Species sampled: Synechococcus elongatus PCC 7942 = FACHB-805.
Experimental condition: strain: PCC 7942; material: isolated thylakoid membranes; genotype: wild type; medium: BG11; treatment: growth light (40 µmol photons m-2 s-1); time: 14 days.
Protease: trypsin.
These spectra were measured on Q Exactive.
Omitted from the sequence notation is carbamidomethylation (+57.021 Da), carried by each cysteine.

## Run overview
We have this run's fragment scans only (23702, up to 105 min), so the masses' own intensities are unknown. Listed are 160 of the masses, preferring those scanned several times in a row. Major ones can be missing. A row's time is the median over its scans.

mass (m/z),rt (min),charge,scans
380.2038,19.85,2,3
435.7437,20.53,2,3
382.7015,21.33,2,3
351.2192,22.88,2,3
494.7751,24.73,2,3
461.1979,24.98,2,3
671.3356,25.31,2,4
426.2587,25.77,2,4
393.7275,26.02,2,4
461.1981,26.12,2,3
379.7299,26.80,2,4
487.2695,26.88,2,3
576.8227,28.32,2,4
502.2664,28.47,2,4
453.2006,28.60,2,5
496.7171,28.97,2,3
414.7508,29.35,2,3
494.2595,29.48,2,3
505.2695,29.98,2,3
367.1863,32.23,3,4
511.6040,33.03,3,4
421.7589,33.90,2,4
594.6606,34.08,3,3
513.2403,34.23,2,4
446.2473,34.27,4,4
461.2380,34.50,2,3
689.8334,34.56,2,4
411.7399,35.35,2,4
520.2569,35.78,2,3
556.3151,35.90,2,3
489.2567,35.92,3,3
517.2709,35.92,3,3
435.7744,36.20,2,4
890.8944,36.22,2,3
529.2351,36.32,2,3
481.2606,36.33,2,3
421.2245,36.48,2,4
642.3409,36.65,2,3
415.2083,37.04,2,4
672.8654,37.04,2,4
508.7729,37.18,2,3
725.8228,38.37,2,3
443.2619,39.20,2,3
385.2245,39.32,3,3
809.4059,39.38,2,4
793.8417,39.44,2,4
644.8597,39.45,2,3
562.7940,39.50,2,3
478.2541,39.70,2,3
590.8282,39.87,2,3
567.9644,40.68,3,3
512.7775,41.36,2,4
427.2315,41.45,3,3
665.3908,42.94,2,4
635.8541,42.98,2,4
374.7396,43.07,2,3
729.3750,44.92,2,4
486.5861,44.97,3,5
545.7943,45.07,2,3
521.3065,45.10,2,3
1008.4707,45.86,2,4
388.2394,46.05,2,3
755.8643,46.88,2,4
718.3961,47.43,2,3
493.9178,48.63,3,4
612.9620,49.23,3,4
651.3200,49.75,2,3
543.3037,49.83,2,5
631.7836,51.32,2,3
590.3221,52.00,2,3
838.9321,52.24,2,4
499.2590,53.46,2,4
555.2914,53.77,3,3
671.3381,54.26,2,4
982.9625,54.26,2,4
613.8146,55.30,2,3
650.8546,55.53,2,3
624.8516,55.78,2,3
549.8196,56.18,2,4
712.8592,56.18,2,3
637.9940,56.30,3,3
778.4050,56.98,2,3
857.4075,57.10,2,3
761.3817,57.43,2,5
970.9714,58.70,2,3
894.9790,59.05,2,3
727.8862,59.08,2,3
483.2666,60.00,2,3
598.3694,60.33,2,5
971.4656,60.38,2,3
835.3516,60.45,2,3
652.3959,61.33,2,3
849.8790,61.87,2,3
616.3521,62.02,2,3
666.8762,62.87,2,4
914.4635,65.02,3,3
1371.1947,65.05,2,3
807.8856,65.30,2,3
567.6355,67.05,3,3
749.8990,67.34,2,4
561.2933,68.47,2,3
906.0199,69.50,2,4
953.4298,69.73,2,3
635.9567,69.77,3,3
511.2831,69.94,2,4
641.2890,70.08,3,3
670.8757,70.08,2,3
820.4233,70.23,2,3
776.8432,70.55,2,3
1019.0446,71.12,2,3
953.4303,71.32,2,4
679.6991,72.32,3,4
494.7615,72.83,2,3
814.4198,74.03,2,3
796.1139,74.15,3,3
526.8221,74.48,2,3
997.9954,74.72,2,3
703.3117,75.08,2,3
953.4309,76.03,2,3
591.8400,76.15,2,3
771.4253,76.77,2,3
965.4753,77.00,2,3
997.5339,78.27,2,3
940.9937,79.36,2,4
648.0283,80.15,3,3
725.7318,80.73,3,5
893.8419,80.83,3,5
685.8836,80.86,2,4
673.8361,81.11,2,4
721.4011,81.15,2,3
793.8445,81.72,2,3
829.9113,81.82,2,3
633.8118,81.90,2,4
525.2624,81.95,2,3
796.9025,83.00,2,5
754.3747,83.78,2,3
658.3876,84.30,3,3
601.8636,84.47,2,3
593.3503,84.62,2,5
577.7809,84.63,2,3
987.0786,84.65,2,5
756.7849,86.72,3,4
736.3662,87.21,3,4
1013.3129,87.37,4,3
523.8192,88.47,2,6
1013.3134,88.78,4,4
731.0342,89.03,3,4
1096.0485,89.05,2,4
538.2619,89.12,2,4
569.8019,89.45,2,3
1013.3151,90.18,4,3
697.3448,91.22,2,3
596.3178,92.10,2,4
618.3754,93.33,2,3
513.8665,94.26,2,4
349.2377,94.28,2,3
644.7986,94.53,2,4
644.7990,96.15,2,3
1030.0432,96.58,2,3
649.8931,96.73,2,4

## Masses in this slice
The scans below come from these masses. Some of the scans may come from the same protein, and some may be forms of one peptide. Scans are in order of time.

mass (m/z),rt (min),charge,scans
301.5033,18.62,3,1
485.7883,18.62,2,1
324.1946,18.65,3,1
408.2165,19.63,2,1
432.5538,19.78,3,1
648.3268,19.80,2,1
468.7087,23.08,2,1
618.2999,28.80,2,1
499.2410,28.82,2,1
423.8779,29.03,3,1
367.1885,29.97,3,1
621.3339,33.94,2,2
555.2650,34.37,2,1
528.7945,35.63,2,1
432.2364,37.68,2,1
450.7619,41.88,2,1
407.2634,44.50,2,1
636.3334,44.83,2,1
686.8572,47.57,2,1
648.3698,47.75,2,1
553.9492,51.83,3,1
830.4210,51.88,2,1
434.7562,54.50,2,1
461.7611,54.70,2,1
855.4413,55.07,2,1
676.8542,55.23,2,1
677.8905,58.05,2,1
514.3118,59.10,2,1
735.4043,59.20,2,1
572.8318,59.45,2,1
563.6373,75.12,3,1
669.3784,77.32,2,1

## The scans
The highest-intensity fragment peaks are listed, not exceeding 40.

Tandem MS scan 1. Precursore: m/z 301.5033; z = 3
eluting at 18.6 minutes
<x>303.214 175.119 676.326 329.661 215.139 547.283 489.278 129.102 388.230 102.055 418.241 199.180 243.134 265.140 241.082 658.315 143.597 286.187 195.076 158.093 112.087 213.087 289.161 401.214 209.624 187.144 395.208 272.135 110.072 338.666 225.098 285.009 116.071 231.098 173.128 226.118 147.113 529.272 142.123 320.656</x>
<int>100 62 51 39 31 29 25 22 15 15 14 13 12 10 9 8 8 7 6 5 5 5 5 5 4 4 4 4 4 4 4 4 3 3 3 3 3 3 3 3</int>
Best match: IIEEDKR
Confidence: 0.99
Other possibilities: none close
Protein: Rieske domain-containing protein (Synpcc7942_2035, Q31LK4)
Fragment annotation:
ion	m/z
y1	175.119
y2	303.214
y3	418.241
y3++	209.624
y4	547.283
y5	676.326
y5++	338.666
y6++	395.208
y1-NH3	158.093
y2-NH3	286.187
y2-NH3++	143.597
y3-NH3	401.214
y4-H2O	529.272
y4-H2O++	265.140
y5-H2O	658.315
y5-H2O++	329.661
a2	199.180
internal IE-CO	215.139
internal IE	243.134
imm. E	102.055
imm. R-NH3	112.087

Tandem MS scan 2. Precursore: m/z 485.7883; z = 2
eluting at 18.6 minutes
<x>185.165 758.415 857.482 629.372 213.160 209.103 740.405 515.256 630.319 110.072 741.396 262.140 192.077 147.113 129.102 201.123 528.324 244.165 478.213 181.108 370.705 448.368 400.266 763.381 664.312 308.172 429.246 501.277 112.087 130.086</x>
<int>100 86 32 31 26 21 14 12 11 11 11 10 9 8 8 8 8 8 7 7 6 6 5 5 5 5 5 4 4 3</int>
Best match: IVETQRPK
Confidence: 0.99
Other possibilities: none close
Protein: Rieske domain-containing protein (Synpcc7942_2035, Q31LK4)
Fragment annotation:
ion	m/z
y1	147.113
y2	244.165
y3	400.266
y4	528.324
y5	629.372
y6	758.415
y7	857.482
y7++	429.246
b2	213.160
y1-H2O	129.102
y1-NH3	130.086
y6-H2O	740.405
y6-H2O++	370.705
a2	185.165
internal ETQR	515.256
imm. R-NH3	112.087

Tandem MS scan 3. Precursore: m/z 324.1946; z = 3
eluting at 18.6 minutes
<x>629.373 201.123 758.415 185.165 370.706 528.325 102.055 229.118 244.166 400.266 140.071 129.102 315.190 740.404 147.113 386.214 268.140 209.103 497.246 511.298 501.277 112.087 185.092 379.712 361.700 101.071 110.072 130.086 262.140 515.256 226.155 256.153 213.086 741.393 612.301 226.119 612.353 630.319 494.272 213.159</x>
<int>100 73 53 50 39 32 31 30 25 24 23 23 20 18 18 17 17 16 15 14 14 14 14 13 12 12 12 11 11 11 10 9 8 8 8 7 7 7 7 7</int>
Same neutral mass as scan 2, in a different charge state and at about the same time. Shared peaks include scan 2's b2, y1, y2, y3, y4, y5 and y6.
Best match: IVETQRPK
Confidence: 0.99
Other possibilities: none close
Protein: Rieske domain-containing protein (Synpcc7942_2035, Q31LK4)
Fragment annotation:
ion	m/z
y1	147.113
y2	244.166
y3	400.266
y4	528.325
y5	629.373
y5++	315.190
y6	758.415
y6++	379.712
b2	213.159
y1-H2O	129.102
y1-NH3	130.086
y2-H2O	226.155
y4-NH3	511.298
y4-NH3++	256.153
y6-H2O	740.404
y6-NH3	741.393
y6-H2O++	370.706
a2	185.165
internal VE-CO	201.123
internal VE	229.118
internal TQR	386.214
internal ETQR	515.256
imm. Q	101.071
imm. E	102.055
imm. R-NH3	112.087

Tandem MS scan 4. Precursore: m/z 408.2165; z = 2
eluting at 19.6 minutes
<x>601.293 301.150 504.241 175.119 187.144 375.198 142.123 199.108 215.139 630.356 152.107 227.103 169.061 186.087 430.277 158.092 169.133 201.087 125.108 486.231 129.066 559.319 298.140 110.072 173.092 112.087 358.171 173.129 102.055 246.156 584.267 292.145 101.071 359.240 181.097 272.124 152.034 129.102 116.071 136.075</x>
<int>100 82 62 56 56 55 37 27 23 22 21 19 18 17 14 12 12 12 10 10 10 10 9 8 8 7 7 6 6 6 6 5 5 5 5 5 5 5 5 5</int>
Best match: LTPEAER
Confidence: 0.90
Other possibilities: none close
Protein: Nitrogen assimilation regulatory protein (Synpcc7942_1527, Q31N12)
Fragment annotation:
ion	m/z
y1	175.119
y3	375.198
y4	504.241
y5	601.293
y5++	301.150
b2	215.139
y1-NH3	158.092
y3-NH3	358.171
y4-H2O	486.231
y5-NH3	584.267
y5-H2O++	292.145
a2	187.144
internal EA-CO	173.092
internal TP-H2O	181.097
internal TP	199.108
internal EA	201.087
internal PE	227.103
internal PEA	298.140
imm. E	102.055
imm. R-NH3	112.087

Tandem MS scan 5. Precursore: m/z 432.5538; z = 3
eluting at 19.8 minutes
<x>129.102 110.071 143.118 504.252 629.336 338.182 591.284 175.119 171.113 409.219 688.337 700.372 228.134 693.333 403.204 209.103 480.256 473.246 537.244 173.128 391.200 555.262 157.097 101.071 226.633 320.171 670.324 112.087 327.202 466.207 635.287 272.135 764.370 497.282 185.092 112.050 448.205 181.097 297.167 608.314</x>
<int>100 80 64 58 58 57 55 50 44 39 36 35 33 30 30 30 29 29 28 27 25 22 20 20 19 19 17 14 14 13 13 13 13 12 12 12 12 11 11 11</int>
Best match: SLHAAQPSTNNR
Confidence: 0.99
Other possibilities: none close
Protein: DUF948 domain-containing protein (Synpcc7942_0006, Q31SD1)
Fragment annotation:
ion	m/z
y1	175.119
y3	403.204
y4	504.252
y5	591.284
y6	688.337
b3	338.182
b4	409.219
b5	480.256
b6	608.314
y2-NH3	272.135
y6-H2O	670.324
b3-H2O	320.171
a2	173.128
internal PS-CO	157.097
internal PS	185.092
internal HA	209.103
imm. Q	101.071
imm. H	110.071
imm. R-NH3	112.087

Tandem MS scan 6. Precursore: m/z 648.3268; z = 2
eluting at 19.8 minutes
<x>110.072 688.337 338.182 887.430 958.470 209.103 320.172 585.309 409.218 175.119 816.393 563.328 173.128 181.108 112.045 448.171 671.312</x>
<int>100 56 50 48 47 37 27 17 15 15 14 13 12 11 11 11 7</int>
Same neutral mass as scan 5, at another charge and at about the same time. Shared peaks include that scan's b3, b4, y1 and y6.
Best match: SLHAAQPSTNNR
Confidence: 0.90
Other possibilities: none close
Protein: DUF948 domain-containing protein (Synpcc7942_0006, Q31SD1)
Fragment annotation:
ion	m/z
y1	175.119
y6	688.337
y7	816.393
y8	887.430
y9	958.470
b3	338.182
b4	409.218
y6-NH3	671.312
b3-H2O	320.172
a2	173.128
internal HA-CO	181.108
internal HA	209.103
imm. H	110.072

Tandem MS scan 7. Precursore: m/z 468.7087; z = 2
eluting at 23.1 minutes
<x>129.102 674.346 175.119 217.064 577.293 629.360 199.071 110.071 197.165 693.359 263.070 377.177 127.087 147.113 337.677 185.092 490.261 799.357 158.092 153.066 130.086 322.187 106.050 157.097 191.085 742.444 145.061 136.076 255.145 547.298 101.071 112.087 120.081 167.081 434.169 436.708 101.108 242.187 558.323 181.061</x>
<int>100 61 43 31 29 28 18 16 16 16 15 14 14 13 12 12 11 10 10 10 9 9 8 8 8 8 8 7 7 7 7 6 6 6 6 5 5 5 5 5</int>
Best match: M(+15.99)DPSLSDR
Confidence: 0.95
Other possibilities: none close
Protein: N-acetylmuramic acid 6-phosphate etherase (murQ, O33701)
Fragment annotation:
ion	m/z
y1	175.119
y3	377.177
y4	490.261
y5	577.293
y6	674.346
y6++	337.677
b2	263.070
y1-NH3	158.092
b2-CH4SO	199.071
prec-CH4SO++	436.708
imm. R-NH3	112.087

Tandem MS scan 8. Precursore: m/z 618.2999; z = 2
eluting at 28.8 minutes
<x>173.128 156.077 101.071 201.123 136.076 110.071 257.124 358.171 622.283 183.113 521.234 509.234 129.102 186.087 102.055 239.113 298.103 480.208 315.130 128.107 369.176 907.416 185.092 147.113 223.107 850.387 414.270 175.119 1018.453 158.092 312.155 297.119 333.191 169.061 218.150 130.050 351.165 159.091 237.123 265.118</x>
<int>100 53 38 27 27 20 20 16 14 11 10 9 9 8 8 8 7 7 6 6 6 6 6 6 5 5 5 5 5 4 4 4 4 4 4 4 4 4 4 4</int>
Best match: TVQGEVTYTTH
Confidence: 0.99
Other possibilities: none close
Protein: Rieske domain-containing protein (Synpcc7942_2035, Q31LK4)
Fragment annotation:
ion	m/z
y1	156.077
y2	257.124
y3	358.171
y4	521.234
y5	622.283
y7	850.387
y8	907.416
b2	201.123
y2-H2O	239.113
y9-NH3	1018.453
y9-H2O++	509.234
b2-H2O	183.113
b3-NH3	312.155
b4-NH3	369.176
a2	173.128
internal QG-CO	158.092
internal QG	186.087
internal TY-CO	237.123
internal TY	265.118
internal QGE-H2O	297.119
internal QGE	315.130
imm. Q	101.071
imm. E	102.055
imm. H	110.071
imm. Y	136.076

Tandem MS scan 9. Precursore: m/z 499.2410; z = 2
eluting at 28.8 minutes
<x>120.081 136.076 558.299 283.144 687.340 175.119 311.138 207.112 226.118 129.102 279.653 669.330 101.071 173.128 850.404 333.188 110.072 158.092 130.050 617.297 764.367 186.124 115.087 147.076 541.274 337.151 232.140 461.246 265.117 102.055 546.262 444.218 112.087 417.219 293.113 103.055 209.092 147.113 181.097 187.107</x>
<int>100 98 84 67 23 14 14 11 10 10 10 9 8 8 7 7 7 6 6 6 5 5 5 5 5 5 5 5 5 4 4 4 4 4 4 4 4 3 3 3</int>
Best match: FYEPQTGR
Confidence: 0.99
Other possibilities: none close
Protein: ATPase (Synpcc7942_2109, Q31LD0)
Fragment annotation:
ion	m/z
y1	175.119
y2	232.140
y3	333.188
y4	461.246
y5	558.299
y5++	279.653
y6	687.340
y7	850.404
b2	311.138
y1-NH3	158.092
y4-NH3	444.218
y5-NH3	541.274
y6-H2O	669.330
a2	283.144
internal PQ	226.118
internal YE-CO	265.117
internal YE	293.113
imm. Q	101.071
imm. E	102.055
imm. R-NH3	112.087
imm. F	120.081
imm. Y	136.076

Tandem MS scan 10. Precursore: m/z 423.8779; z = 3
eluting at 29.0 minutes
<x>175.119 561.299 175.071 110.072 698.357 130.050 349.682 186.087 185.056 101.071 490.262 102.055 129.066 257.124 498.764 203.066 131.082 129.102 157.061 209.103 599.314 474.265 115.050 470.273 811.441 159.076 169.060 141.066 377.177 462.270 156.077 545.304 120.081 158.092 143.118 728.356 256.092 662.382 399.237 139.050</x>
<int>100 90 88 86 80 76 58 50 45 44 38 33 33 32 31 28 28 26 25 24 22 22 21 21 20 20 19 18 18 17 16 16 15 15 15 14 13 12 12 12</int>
Best match: DSAGQIHALSDR
Confidence: 0.99
Other possibilities: none close
Protein: Rieske domain-containing protein (Synpcc7942_2035, Q31LK4)
Fragment annotation:
ion	m/z
y1	175.119
y3	377.177
y4	490.262
y5	561.299
y6	698.357
y6++	349.682
y7	811.441
y9++	498.764
b2	203.066
y1-NH3	158.092
b2-H2O	185.056
b3-H2O	256.092
a2	175.071
internal AG	129.066
internal SA-CO	131.082
internal SA-H2O	141.066
internal SA	159.076
internal GQ	186.087
internal HA	209.103
internal AGQ	257.124
imm. Q	101.071
imm. H	110.072

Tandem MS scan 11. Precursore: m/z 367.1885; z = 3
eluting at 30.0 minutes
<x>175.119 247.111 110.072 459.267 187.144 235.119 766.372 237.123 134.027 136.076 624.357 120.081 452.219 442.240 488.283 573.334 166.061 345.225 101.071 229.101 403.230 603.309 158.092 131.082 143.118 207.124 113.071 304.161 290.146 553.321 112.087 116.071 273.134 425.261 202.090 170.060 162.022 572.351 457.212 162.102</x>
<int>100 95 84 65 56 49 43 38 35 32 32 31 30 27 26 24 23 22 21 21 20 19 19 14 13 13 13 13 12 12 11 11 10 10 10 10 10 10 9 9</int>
Best match: VPHYDAIER
Confidence: 0.95
Other possibilities: none close
Protein: Rieske domain-containing protein (Synpcc7942_2035, Q31LK4)
Fragment annotation:
ion	m/z
y1	175.119
y2	304.161
y4	488.283
y5	603.309
y6	766.372
y7++	452.219
y1-NH3	158.092
imm. H	110.072
imm. R-NH3	112.087
imm. Y	136.076

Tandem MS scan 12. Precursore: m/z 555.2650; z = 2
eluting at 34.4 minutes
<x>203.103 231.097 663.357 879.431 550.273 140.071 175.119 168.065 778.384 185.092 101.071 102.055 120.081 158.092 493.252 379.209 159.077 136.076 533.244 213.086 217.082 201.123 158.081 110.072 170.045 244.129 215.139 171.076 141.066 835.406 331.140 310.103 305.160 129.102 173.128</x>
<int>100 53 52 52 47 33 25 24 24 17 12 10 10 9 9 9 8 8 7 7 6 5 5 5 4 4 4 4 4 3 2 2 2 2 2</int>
Best match: TETDLGNGFR
Confidence: 0.99
Other possibilities: none close
Protein: Rieske domain-containing protein (Synpcc7942_2035, Q31LK4)
Fragment annotation:
ion	m/z
y1	175.119
y3	379.209
y4	493.252
y5	550.273
y6	663.357
y7	778.384
y8	879.431
b2	231.097
y1-NH3	158.092
y2-NH3	305.160
y5-NH3	533.244
b2-H2O	213.086
a2	203.103
internal TD	217.082
imm. E	102.055
imm. F	120.081

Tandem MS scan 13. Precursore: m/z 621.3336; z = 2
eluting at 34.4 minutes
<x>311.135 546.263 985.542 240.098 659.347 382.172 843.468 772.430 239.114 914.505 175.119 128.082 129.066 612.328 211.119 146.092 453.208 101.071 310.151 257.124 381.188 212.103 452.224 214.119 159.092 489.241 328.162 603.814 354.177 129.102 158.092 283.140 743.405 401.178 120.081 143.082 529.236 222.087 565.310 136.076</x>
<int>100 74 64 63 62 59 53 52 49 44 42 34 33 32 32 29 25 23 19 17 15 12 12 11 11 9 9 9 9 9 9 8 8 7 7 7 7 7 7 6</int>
Best match: QQAAALLGANER
Confidence: 0.99
Other possibilities: none close
Protein: N-acetylmuramic acid 6-phosphate etherase (murQ, O33701)
Fragment annotation:
ion	m/z
y1	175.119
y4	489.241
y5	546.263
y6	659.347
y7	772.430
y8	843.468
y9	914.505
y10	985.542
b2	257.124
b3	328.162
y1-NH3	158.092
y3-NH3	401.178
y5-NH3	529.236
b2-H2O	239.114
b2-NH3	240.098
b3-H2O	310.151
b3-NH3	311.135
b4-H2O	381.188
b4-NH3	382.172
b5-H2O	452.224
b5-NH3	453.208
b6-H2O	565.310
a1	101.071
prec-H2O++	612.328
internal GA	129.066
internal AA	143.082
internal AAA	214.119

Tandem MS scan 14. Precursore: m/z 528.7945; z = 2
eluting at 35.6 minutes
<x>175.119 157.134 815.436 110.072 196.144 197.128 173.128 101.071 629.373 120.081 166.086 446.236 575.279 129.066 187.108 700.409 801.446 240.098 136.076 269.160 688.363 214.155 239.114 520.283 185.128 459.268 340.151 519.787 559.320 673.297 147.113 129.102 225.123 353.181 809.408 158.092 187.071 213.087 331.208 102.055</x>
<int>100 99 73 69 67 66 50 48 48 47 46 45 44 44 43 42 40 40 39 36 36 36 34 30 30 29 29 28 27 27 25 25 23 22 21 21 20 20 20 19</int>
Best match: QLDAGLQGVR
Confidence: 0.99
Other possibilities: none close
Protein: DUF948 domain-containing protein (Synpcc7942_0006, Q31SD1)
Fragment annotation:
ion	m/z
y1	175.119
y3	331.208
y4	459.268
y6	629.373
y7	700.409
y8	815.436
y1-NH3	158.092
b2-NH3	225.123
b3-NH3	340.151
a1	101.071
a2	214.155
prec-H2O++	519.787
prec-NH3++	520.283

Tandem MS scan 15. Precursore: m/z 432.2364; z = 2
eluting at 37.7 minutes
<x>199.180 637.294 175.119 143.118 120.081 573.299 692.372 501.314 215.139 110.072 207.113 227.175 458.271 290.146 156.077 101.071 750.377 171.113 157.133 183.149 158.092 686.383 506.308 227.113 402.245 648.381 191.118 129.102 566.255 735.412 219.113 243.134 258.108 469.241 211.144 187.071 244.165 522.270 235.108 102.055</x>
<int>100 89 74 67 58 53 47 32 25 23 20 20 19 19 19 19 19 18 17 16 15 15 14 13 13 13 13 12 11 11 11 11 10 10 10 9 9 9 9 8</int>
Best match: LLDM(+15.99)LSR
Confidence: 0.80
Other possibilities: something unlisted - 0.20
Protein: DUF948 domain-containing protein (Synpcc7942_0006, Q31SD1), if the peptide is right
Fragment annotation:
ion	m/z
y1	175.119
y4	522.270
y5	637.294
y6	750.377
b2	227.175
y1-NH3	158.092
y4-CH4SO	458.271
y5-CH4SO	573.299
y6-CH4SO	686.383
a2	199.180

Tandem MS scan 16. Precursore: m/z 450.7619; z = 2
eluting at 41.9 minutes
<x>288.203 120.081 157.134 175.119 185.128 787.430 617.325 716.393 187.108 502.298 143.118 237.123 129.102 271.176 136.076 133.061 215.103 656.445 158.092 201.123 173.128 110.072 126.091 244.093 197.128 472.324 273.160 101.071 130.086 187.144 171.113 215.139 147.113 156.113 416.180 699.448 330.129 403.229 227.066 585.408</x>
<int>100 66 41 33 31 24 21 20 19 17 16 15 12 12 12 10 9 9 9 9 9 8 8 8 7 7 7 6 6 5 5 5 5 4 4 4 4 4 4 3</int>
Best match: IAVDVDIR
Confidence: 0.99
Other possibilities: none close
Protein: N-acetylmuramic acid 6-phosphate etherase (murQ, O33701)
Fragment annotation:
ion	m/z
y1	175.119
y2	288.203
y3	403.229
y4	502.298
y5	617.325
y6	716.393
y7	787.430
b2	185.128
y1-NH3	158.092
y2-NH3	271.176
a2	157.134
internal AV-CO	143.118
internal AV	171.113
internal VD-CO	187.108
internal VD	215.103
internal DVD	330.129

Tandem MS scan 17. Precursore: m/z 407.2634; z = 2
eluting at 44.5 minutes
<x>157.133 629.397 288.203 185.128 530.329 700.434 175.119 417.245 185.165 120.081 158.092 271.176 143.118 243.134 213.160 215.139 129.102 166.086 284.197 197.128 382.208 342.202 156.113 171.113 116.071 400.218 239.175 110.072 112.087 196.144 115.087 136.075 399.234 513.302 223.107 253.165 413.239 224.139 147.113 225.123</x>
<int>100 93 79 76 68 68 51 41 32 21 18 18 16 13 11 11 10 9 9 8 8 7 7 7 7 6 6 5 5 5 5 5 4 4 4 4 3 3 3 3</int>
Best match: LAVIELR
Confidence: 0.99
Other possibilities: none close
Protein: Nitrogen assimilation regulatory protein (Synpcc7942_1527, Q31N12)
Fragment annotation:
ion	m/z
y1	175.119
y2	288.203
y3	417.245
y4	530.329
y5	629.397
y6	700.434
b2	185.128
b3	284.197
y1-NH3	158.092
y2-NH3	271.176
y3-H2O	399.234
y3-NH3	400.218
y4-NH3	513.302
a2	157.133
internal AV-CO	143.118
internal AV	171.113
internal VI-CO	185.165
internal VI	213.160
internal IE-CO	215.139
internal IE-H2O	225.123
internal IE	243.134
internal VIE	342.202
internal AVIE	413.239
imm. R-NH3	112.087

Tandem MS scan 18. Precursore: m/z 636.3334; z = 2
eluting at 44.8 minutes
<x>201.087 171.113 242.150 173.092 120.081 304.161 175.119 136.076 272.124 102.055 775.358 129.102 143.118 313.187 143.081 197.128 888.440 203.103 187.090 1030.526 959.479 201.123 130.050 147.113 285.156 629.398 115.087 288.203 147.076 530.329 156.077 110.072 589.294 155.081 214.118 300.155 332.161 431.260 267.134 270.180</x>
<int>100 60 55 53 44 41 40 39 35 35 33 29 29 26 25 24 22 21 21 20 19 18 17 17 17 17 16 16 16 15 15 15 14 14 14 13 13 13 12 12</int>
Best match: AAVAALGELGDER
Confidence: 0.99
Other possibilities: none close
Protein: PBS lyase HEAT-like repeat (nblB, Q9Z3G5)
Fragment annotation:
ion	m/z
y1	175.119
y2	304.161
y5	589.294
y7	775.358
y8	888.440
y9	959.479
b2	143.081
b3	242.150
b4	313.187
a2	115.087
internal LGE	300.155
imm. E	102.055

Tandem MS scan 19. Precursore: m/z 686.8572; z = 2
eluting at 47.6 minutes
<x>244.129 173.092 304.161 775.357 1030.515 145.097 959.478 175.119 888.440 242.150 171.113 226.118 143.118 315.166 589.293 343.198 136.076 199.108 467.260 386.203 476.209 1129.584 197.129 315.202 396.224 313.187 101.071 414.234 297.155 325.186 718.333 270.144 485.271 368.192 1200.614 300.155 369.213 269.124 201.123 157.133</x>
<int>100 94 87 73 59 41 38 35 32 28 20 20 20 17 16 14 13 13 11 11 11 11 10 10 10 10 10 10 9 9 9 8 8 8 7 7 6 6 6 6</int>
Relative to scan 18, the neutral mass is about 101.05 Da heavier. Shared peaks include scan 18's y1, y2, y5, y7, y8 and y9. Shifted by that mass: scan 18's b2 to 244.129 (b3 here), b3 to 343.198 (b4 here), b4 to 414.234 (b5 here).
Best match: TAAVAALGELGDER
Confidence: 0.99
Other possibilities: none close
Protein: PBS lyase HEAT-like repeat (nblB, Q9Z3G5)
Fragment annotation:
ion	m/z
y1	175.119
y2	304.161
y4	476.209
y5	589.293
y6	718.333
y7	775.357
y8	888.440
y9	959.478
y10	1030.515
y11	1129.584
y12	1200.614
b2	173.092
b3	244.129
b4	343.198
b5	414.234
b6	485.271
b3-H2O	226.118
b4-H2O	325.186
b5-H2O	396.224
b6-H2O	467.260
a2	145.097
a4	315.202
internal AV-CO	143.118
internal AV	171.113
internal AAV	242.150
internal LGE	300.155
internal AAVA	313.187

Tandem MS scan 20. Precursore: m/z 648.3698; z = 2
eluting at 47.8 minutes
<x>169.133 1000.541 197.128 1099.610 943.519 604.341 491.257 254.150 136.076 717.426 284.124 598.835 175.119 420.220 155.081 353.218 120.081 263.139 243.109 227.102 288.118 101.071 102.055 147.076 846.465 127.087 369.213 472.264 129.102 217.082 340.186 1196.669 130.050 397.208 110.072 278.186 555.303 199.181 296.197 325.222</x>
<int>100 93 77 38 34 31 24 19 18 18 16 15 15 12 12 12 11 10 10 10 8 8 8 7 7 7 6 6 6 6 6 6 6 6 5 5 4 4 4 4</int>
Best match: VPVGPEILAGSTR
Confidence: 0.99
Other possibilities: none close
Protein: N-acetylmuramic acid 6-phosphate etherase (murQ, O33701)
Fragment annotation:
ion	m/z
y1	175.119
y4	420.220
y5	491.257
y6	604.341
y7	717.426
y8	846.465
y9	943.519
y9++	472.264
y10	1000.541
y11	1099.610
y12	1196.669
y12++	598.835
b2	197.128
b3	296.197
b4	353.218
b3-H2O	278.186
a2	169.133
a4	325.222
internal GP-CO	127.087
internal GP	155.081
internal PE	227.102
internal PVG	254.150
internal GPE	284.124
internal PEI	340.186
internal GPEI	397.208
imm. E	102.055

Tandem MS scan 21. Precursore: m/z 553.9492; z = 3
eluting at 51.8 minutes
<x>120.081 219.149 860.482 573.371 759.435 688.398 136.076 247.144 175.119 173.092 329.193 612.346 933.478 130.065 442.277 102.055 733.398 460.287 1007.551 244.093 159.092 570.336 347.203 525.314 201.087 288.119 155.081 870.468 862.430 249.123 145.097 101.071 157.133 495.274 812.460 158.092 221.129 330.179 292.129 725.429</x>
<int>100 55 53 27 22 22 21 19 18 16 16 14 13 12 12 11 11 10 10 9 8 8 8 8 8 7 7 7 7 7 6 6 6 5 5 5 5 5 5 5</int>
Best match: AEDGAVAIAEYQIGPR
Confidence: 0.99
Other possibilities: none close
Protein: N-acetylmuramic acid 6-phosphate etherase (murQ, O33701)
Fragment annotation:
ion	m/z
y1	175.119
y3	329.193
y4	442.277
y5	570.336
y6	733.398
y8	933.478
b2	201.087
y1-NH3	158.092
a2	173.092
a3	288.119
internal DGA	244.093
imm. Q	101.071
imm. E	102.055
imm. Y	136.076

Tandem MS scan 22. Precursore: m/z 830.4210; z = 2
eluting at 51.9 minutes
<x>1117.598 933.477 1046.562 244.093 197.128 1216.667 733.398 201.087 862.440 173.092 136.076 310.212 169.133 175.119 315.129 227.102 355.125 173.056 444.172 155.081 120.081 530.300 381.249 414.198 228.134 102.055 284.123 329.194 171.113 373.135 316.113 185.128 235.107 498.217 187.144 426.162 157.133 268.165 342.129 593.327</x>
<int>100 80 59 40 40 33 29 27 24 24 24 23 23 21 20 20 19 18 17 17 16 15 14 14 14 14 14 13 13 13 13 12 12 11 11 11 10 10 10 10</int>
The same neutral mass as scan 21, at another charge and at about the same time. Shared peaks include that scan's b2, y1, y3, y6 and y8.
Best match: AEDGAVAIAEYQIGPR
Confidence: 0.99
Other possibilities: none close
Protein: N-acetylmuramic acid 6-phosphate etherase (murQ, O33701)
Fragment annotation:
ion	m/z
y1	175.119
y3	329.194
y6	733.398
y7	862.440
y8	933.477
y9	1046.562
y10	1117.598
y11	1216.667
b2	201.087
b3	316.113
b4	373.135
b5	444.172
b4-H2O	355.125
b5-H2O	426.162
a2	173.092
internal GP	155.081
internal AI-CO	157.133
internal AV	171.113
internal DG	173.056
internal AI	185.128
internal GAV	228.134
internal DGA	244.093
internal IGP	268.165
imm. E	102.055
imm. Y	136.076

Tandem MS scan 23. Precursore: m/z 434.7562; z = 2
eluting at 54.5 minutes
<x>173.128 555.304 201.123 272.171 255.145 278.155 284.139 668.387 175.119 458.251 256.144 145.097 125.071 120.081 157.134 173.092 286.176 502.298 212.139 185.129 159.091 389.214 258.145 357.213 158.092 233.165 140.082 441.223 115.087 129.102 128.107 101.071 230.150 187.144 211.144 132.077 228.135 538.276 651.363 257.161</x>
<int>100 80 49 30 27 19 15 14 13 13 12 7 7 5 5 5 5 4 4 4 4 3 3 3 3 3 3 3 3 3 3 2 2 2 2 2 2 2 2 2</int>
Best match: SLLPWPR
Confidence: 0.99
Other possibilities: none close
Protein: Nitrogen assimilation regulatory protein (Synpcc7942_1527, Q31N12)
Fragment annotation:
ion	m/z
y1	175.119
y2	272.171
y3	458.251
y4	555.304
y4++	278.155
y5	668.387
b2	201.123
y1-NH3	158.092
y2-NH3	255.145
y3-NH3	441.223
y4-NH3	538.276
y5-NH3	651.363
a2	173.128
internal LP	211.144
internal PW-CO	256.144
internal PW	284.139
imm. W	159.091

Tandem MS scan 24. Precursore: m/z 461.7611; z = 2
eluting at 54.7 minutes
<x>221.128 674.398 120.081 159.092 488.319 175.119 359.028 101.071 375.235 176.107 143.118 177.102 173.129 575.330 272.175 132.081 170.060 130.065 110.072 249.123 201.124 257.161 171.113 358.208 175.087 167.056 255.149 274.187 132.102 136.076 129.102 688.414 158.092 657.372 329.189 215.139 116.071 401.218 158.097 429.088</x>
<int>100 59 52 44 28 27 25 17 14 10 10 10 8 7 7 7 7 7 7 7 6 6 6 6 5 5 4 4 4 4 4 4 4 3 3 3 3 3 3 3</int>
Best match: TFWLTVR
Confidence: 0.99
Other possibilities: none close
Protein: Rieske domain-containing protein (Synpcc7942_2035, Q31LK4)
Fragment annotation:
ion	m/z
y1	175.119
y2	274.187
y3	375.235
y4	488.319
y5	674.398
b2	249.123
y1-NH3	158.092
y2-NH3	257.161
y3-NH3	358.208
y5-NH3	657.372
y5-NH3++	329.189
a2	221.128
internal TV-CO	173.129
internal TV	201.124
internal LT	215.139
internal WLT	401.218
imm. F	120.081
imm. W	159.092

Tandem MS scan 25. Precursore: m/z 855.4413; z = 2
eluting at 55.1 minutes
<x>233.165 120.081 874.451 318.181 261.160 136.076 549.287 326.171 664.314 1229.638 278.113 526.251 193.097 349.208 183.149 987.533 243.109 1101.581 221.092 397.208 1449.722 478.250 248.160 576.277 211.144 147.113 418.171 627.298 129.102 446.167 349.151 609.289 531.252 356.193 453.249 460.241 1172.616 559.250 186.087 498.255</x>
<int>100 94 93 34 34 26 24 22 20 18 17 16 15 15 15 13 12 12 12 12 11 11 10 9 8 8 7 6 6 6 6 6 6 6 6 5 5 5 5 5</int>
Best match: FIGYGANLPIDAETTK
Confidence: 0.99
Other possibilities: none close
Protein: Rieske domain-containing protein (Synpcc7942_2035, Q31LK4)
Fragment annotation:
ion	m/z
y1	147.113
y2	248.160
y3	349.208
y4	478.250
y5	549.287
y6	664.314
y8	874.451
y9	987.533
y10	1101.581
y11	1172.616
y12	1229.638
y14	1449.722
b2	261.160
b3	318.181
y1-H2O	129.102
y4-H2O	460.241
a2	233.165
internal LP-CO	183.149
internal AN	186.087
internal GY-CO	193.097
internal LP	211.144
internal GY	221.092
internal GAN	243.109
internal GYG	278.113
internal PID	326.171
internal GYGA	349.151
internal GANL	356.193
internal PIDA	397.208
internal PIDAE	526.251
internal PIDAET	627.298
imm. F	120.081
imm. Y	136.076

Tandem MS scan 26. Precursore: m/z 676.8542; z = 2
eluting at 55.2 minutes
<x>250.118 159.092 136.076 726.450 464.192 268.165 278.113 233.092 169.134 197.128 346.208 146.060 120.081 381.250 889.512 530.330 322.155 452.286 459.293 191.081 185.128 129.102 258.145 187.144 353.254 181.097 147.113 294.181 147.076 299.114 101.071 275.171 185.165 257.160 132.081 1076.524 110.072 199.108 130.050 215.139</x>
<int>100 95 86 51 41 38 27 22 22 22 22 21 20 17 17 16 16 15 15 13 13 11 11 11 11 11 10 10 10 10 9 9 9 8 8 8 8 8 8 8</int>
Best match: NYWYPVALAQK
Confidence: 0.99
Other possibilities: none close
Protein: Rieske domain-containing protein (Synpcc7942_2035, Q31LK4)
Fragment annotation:
ion	m/z
y1	147.113
y2	275.171
y3	346.208
y4	459.293
y5	530.330
y7	726.450
y8	889.512
b2	278.113
b3	464.192
y1-H2O	129.102
y2-H2O	257.160
y2-NH3	258.145
a2	250.118
internal PV-CO	169.134
internal AL	185.128
internal PV	197.128
internal PVA	268.165
internal PVAL	381.250
internal PVALA	452.286
imm. Q	101.071
imm. Y	136.076
imm. W	159.092

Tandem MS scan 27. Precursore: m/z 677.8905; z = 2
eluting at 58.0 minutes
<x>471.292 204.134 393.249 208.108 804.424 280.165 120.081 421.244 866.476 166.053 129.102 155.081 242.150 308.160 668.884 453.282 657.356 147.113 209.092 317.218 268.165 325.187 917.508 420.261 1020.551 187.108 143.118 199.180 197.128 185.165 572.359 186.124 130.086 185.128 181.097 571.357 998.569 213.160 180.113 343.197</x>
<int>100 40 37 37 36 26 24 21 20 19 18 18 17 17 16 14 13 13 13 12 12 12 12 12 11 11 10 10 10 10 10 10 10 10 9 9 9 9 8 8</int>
Best match: QPVLIFGEPGLGK
Confidence: 0.99
Other possibilities: none close
Protein: Nitrogen assimilation regulatory protein (Synpcc7942_1527, Q31N12)
Fragment annotation:
ion	m/z
y1	147.113
y2	204.134
y3	317.218
y5	471.292
y7	657.356
y8	804.424
y9	917.508
b3	325.187
y1-H2O	129.102
y1-NH3	130.086
y2-H2O	186.124
y2-NH3	187.108
b2-H2O	208.108
b2-NH3	209.092
b3-NH3	308.160
b4-H2O	420.261
b4-NH3	421.244
b8-H2O	866.476
b10-H2O	1020.551
prec-H2O++	668.884
internal PG	155.081
internal VL-CO	185.165
internal PV	197.128
internal VL	213.160
internal PGL	268.165
imm. F	120.081

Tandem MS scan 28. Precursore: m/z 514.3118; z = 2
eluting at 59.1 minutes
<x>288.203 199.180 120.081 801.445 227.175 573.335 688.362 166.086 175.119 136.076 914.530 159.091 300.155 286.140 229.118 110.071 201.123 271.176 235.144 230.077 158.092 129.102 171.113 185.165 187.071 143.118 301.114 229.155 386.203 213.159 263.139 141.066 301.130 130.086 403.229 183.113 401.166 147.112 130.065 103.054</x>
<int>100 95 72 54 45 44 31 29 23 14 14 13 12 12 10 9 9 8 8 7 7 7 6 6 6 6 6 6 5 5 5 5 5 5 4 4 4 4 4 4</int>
Best match: ILLDGIDLR
Confidence: 0.85
Other possibilities: ILIDGIDIR - 0.15
I/L variants: identical fragment masses.
Protein: ATPase (Synpcc7942_2109, Q31LD0)
Fragment annotation for the leading candidate:
ion	m/z
y1	175.119
y2	288.203
y3	403.229
y5	573.335
y6	688.362
y7	801.445
y8	914.530
b2	227.175
y1-NH3	158.092
y2-NH3	271.176
y3-NH3	386.203
a2	199.180
internal GI-CO	143.118
internal GI	171.113
internal LD-CO	201.123
internal LD	229.118
internal LDG	286.140
internal DGID	401.166

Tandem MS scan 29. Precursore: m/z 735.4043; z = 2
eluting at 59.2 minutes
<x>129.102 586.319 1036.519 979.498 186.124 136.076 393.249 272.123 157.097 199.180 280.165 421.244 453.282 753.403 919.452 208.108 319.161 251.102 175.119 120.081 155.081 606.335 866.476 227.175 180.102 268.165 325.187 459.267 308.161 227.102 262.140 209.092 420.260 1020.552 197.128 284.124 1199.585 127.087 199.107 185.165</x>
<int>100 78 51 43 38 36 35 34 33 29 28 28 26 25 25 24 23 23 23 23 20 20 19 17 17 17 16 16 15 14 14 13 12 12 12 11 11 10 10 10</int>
Compared with scan 27, the neutral mass is about 115.03 Da heavier. Shared peaks include that scan's b3. Moved by the same mass: scan 27's y1 to 262.140 (y2 here), y2 to 319.161 (y3 here), y5 to 586.319 (y6 here), y8 to 919.452 (y9 here).
Best match: QPVLIFGEPGLGKD
Confidence: 0.90
Other possibilities: none close
Protein: Nitrogen assimilation regulatory protein (Synpcc7942_1527, Q31N12)
Fragment annotation:
ion	m/z
y2	262.140
y3	319.161
y6	586.319
y9	919.452
b3	325.187
b2-H2O	208.108
b2-NH3	209.092
b3-NH3	308.161
b4-H2O	420.260
b4-NH3	421.244
b8-H2O	866.476
b10-H2O	1020.552
internal PGL	268.165
internal GEP	284.124
internal PGLGK	453.282
imm. F	120.081

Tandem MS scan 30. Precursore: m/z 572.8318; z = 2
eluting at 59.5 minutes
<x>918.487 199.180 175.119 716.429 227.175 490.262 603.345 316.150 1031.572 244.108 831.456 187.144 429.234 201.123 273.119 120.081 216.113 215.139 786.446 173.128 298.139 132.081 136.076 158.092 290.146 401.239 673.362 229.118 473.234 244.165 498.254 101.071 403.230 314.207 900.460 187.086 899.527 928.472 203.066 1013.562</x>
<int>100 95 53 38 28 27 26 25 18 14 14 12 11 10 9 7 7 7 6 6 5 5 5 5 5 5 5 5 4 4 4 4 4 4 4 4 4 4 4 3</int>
Best match: ILSDLLSIDR
Confidence: 0.99
Other possibilities: none close
Protein: N-acetylmuramic acid 6-phosphate etherase (murQ, O33701)
Fragment annotation:
ion	m/z
y1	175.119
y2	290.146
y3	403.230
y4	490.262
y5	603.345
y6	716.429
y7	831.456
y8	918.487
y9	1031.572
b2	227.175
b3	314.207
b4	429.234
y1-NH3	158.092
y2-NH3	273.119
y4-NH3	473.234
y9-H2O	1013.562
a2	199.180
a4	401.239
internal LS-CO	173.128
internal LS	201.123
internal SD	203.066
internal DL	229.118
internal LSD-H2O	298.139
internal LSD	316.150

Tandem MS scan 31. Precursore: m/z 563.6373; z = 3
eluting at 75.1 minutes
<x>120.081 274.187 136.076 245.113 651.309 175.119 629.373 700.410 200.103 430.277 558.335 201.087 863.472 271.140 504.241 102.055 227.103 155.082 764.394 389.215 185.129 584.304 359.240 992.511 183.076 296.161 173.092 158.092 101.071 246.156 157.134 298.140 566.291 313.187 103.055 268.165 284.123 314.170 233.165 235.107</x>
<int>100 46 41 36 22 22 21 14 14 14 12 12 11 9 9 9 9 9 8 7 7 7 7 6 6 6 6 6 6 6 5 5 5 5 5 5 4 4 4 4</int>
Best match: EAIAQAIEYAAQAIAR
Confidence: 0.99
Other possibilities: none close
Protein: N-acetylmuramic acid 6-phosphate etherase (murQ, O33701)
Fragment annotation:
ion	m/z
y1	175.119
y2	246.156
y3	359.240
y4	430.277
y5	558.335
y6	629.373
y7	700.410
y8	863.472
y9	992.511
b2	201.087
b3	314.170
b6	584.304
y1-NH3	158.092
b2-H2O	183.076
b3-H2O	296.161
b6-H2O	566.291
a1	102.055
a2	173.092
internal AI-CO	157.134
internal AI	185.129
internal AQ	200.103
internal YA	235.107
internal AQA	271.140
internal IAQ	313.187
imm. Q	101.071
imm. Y	136.076

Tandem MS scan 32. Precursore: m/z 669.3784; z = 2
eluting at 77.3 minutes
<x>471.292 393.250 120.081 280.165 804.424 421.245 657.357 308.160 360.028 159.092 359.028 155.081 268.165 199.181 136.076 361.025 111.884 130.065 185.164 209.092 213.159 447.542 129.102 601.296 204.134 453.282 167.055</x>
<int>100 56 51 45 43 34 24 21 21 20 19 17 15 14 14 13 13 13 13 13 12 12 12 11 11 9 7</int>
Compared with scan 27, the neutral mass is about 17.02 Da lighter. The peaks in common include scan 27's y2, y5, y7 and y8. Shifted by that mass: that scan's b3 to 308.160.
Best match: (-17.03)-QPVLIFGEPGLGK
Confidence: 0.99
Other possibilities: none close
Protein: Nitrogen assimilation regulatory protein (Synpcc7942_1527, Q31N12)
Fragment annotation:
ion	m/z
y2	204.134
y5	471.292
y7	657.357
y8	804.424
b2	209.092
b3	308.160
b4	421.245
y1-H2O	129.102
a3	280.165
a4	393.250
internal PG	155.081
internal VL-CO	185.164
internal VL	213.159
internal PGL	268.165
imm. F	120.081

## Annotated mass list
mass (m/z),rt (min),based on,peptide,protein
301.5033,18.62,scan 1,IIEEDKR,Rieske domain-containing protein (Q31LK4)
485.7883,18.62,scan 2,IVETQRPK,Rieske domain-containing protein (Q31LK4)
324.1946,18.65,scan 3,IVETQRPK,Rieske domain-containing protein (Q31LK4)
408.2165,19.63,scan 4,LTPEAER,Nitrogen assimilation regulatory protein (Q31N12)
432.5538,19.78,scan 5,SLHAAQPSTNNR,DUF948 domain-containing protein (Q31SD1)
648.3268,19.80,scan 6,SLHAAQPSTNNR,DUF948 domain-containing protein (Q31SD1)
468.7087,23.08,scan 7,M(+15.99)DPSLSDR,murQ
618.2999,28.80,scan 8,TVQGEVTYTTH,Rieske domain-containing protein (Q31LK4)
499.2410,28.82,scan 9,FYEPQTGR,ATPase (Q31LD0)
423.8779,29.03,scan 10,DSAGQIHALSDR,Rieske domain-containing protein (Q31LK4)
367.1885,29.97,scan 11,VPHYDAIER,Rieske domain-containing protein (Q31LK4)
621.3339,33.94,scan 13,QQAAALLGANER,murQ
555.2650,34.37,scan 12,TETDLGNGFR,Rieske domain-containing protein (Q31LK4)
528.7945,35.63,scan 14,QLDAGLQGVR,DUF948 domain-containing protein (Q31SD1)
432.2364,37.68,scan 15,LLDM(+15.99)LSR (uncertain),"DUF948 domain-containing protein (Q31SD1), if the peptide is right"
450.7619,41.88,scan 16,IAVDVDIR,murQ
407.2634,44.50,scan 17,LAVIELR,Nitrogen assimilation regulatory protein (Q31N12)
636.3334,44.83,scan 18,AAVAALGELGDER,nblB
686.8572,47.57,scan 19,TAAVAALGELGDER,nblB
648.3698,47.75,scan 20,VPVGPEILAGSTR,murQ
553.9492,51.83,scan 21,AEDGAVAIAEYQIGPR,murQ
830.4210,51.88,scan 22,AEDGAVAIAEYQIGPR,murQ
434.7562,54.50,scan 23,SLLPWPR,Nitrogen assimilation regulatory protein (Q31N12)
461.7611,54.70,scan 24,TFWLTVR,Rieske domain-containing protein (Q31LK4)
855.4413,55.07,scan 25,FIGYGANLPIDAETTK,Rieske domain-containing protein (Q31LK4)
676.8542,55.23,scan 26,NYWYPVALAQK,Rieske domain-containing protein (Q31LK4)
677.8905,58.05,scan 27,QPVLIFGEPGLGK,Nitrogen assimilation regulatory protein (Q31N12)
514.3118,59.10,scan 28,ILLDGIDLR,ATPase (Q31LD0)
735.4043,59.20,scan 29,QPVLIFGEPGLGKD,Nitrogen assimilation regulatory protein (Q31N12)
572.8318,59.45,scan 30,ILSDLLSIDR,murQ
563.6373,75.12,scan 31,EAIAQAIEYAAQAIAR,murQ
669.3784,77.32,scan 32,(-17.03)-QPVLIFGEPGLGK,Nitrogen assimilation regulatory protein (Q31N12)

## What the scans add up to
- Scans 1, 2, 3, 8, 10, 11, 12, 24, 25 and 26: 9 peptides of Rieske domain-containing protein (Synpcc7942_2035, Q31LK4). These scans cover residues 5-15, 35-46, 97-105, 137-147, 230-262 and 281-295 of its 345 residues.
- Scans 4, 17, 23, 27, 29 and 32: 5 peptides of Nitrogen assimilation regulatory protein (Synpcc7942_1527, Q31N12). These scans cover residues 185-198, 347-353, 498-504 and 578-584 of its 838 residues.
- Scans 5, 6 and 14: 2 peptides of DUF948 domain-containing protein (Synpcc7942_0006, Q31SD1). These scans cover residues 84-93 and 116-127 of its 137 residues. Scan 15 may belong here too.
- Scans 7, 13, 16, 20, 21, 22, 30 and 31: 7 peptides of N-acetylmuramic acid 6-phosphate etherase (murQ, O33701). These scans cover residues 1-8, 51-66, 122-137, 179-199 and 246-267 of its 307 residues.
- Scans 9 and 28: 2 peptides of ATPase (Synpcc7942_2109, Q31LD0). These scans cover residues 396-412 of its 591 residues.
- Scans 18 and 19: 2 peptides of PBS lyase HEAT-like repeat (nblB, Q9Z3G5). These scans cover residues 148-161 of its 219 residues.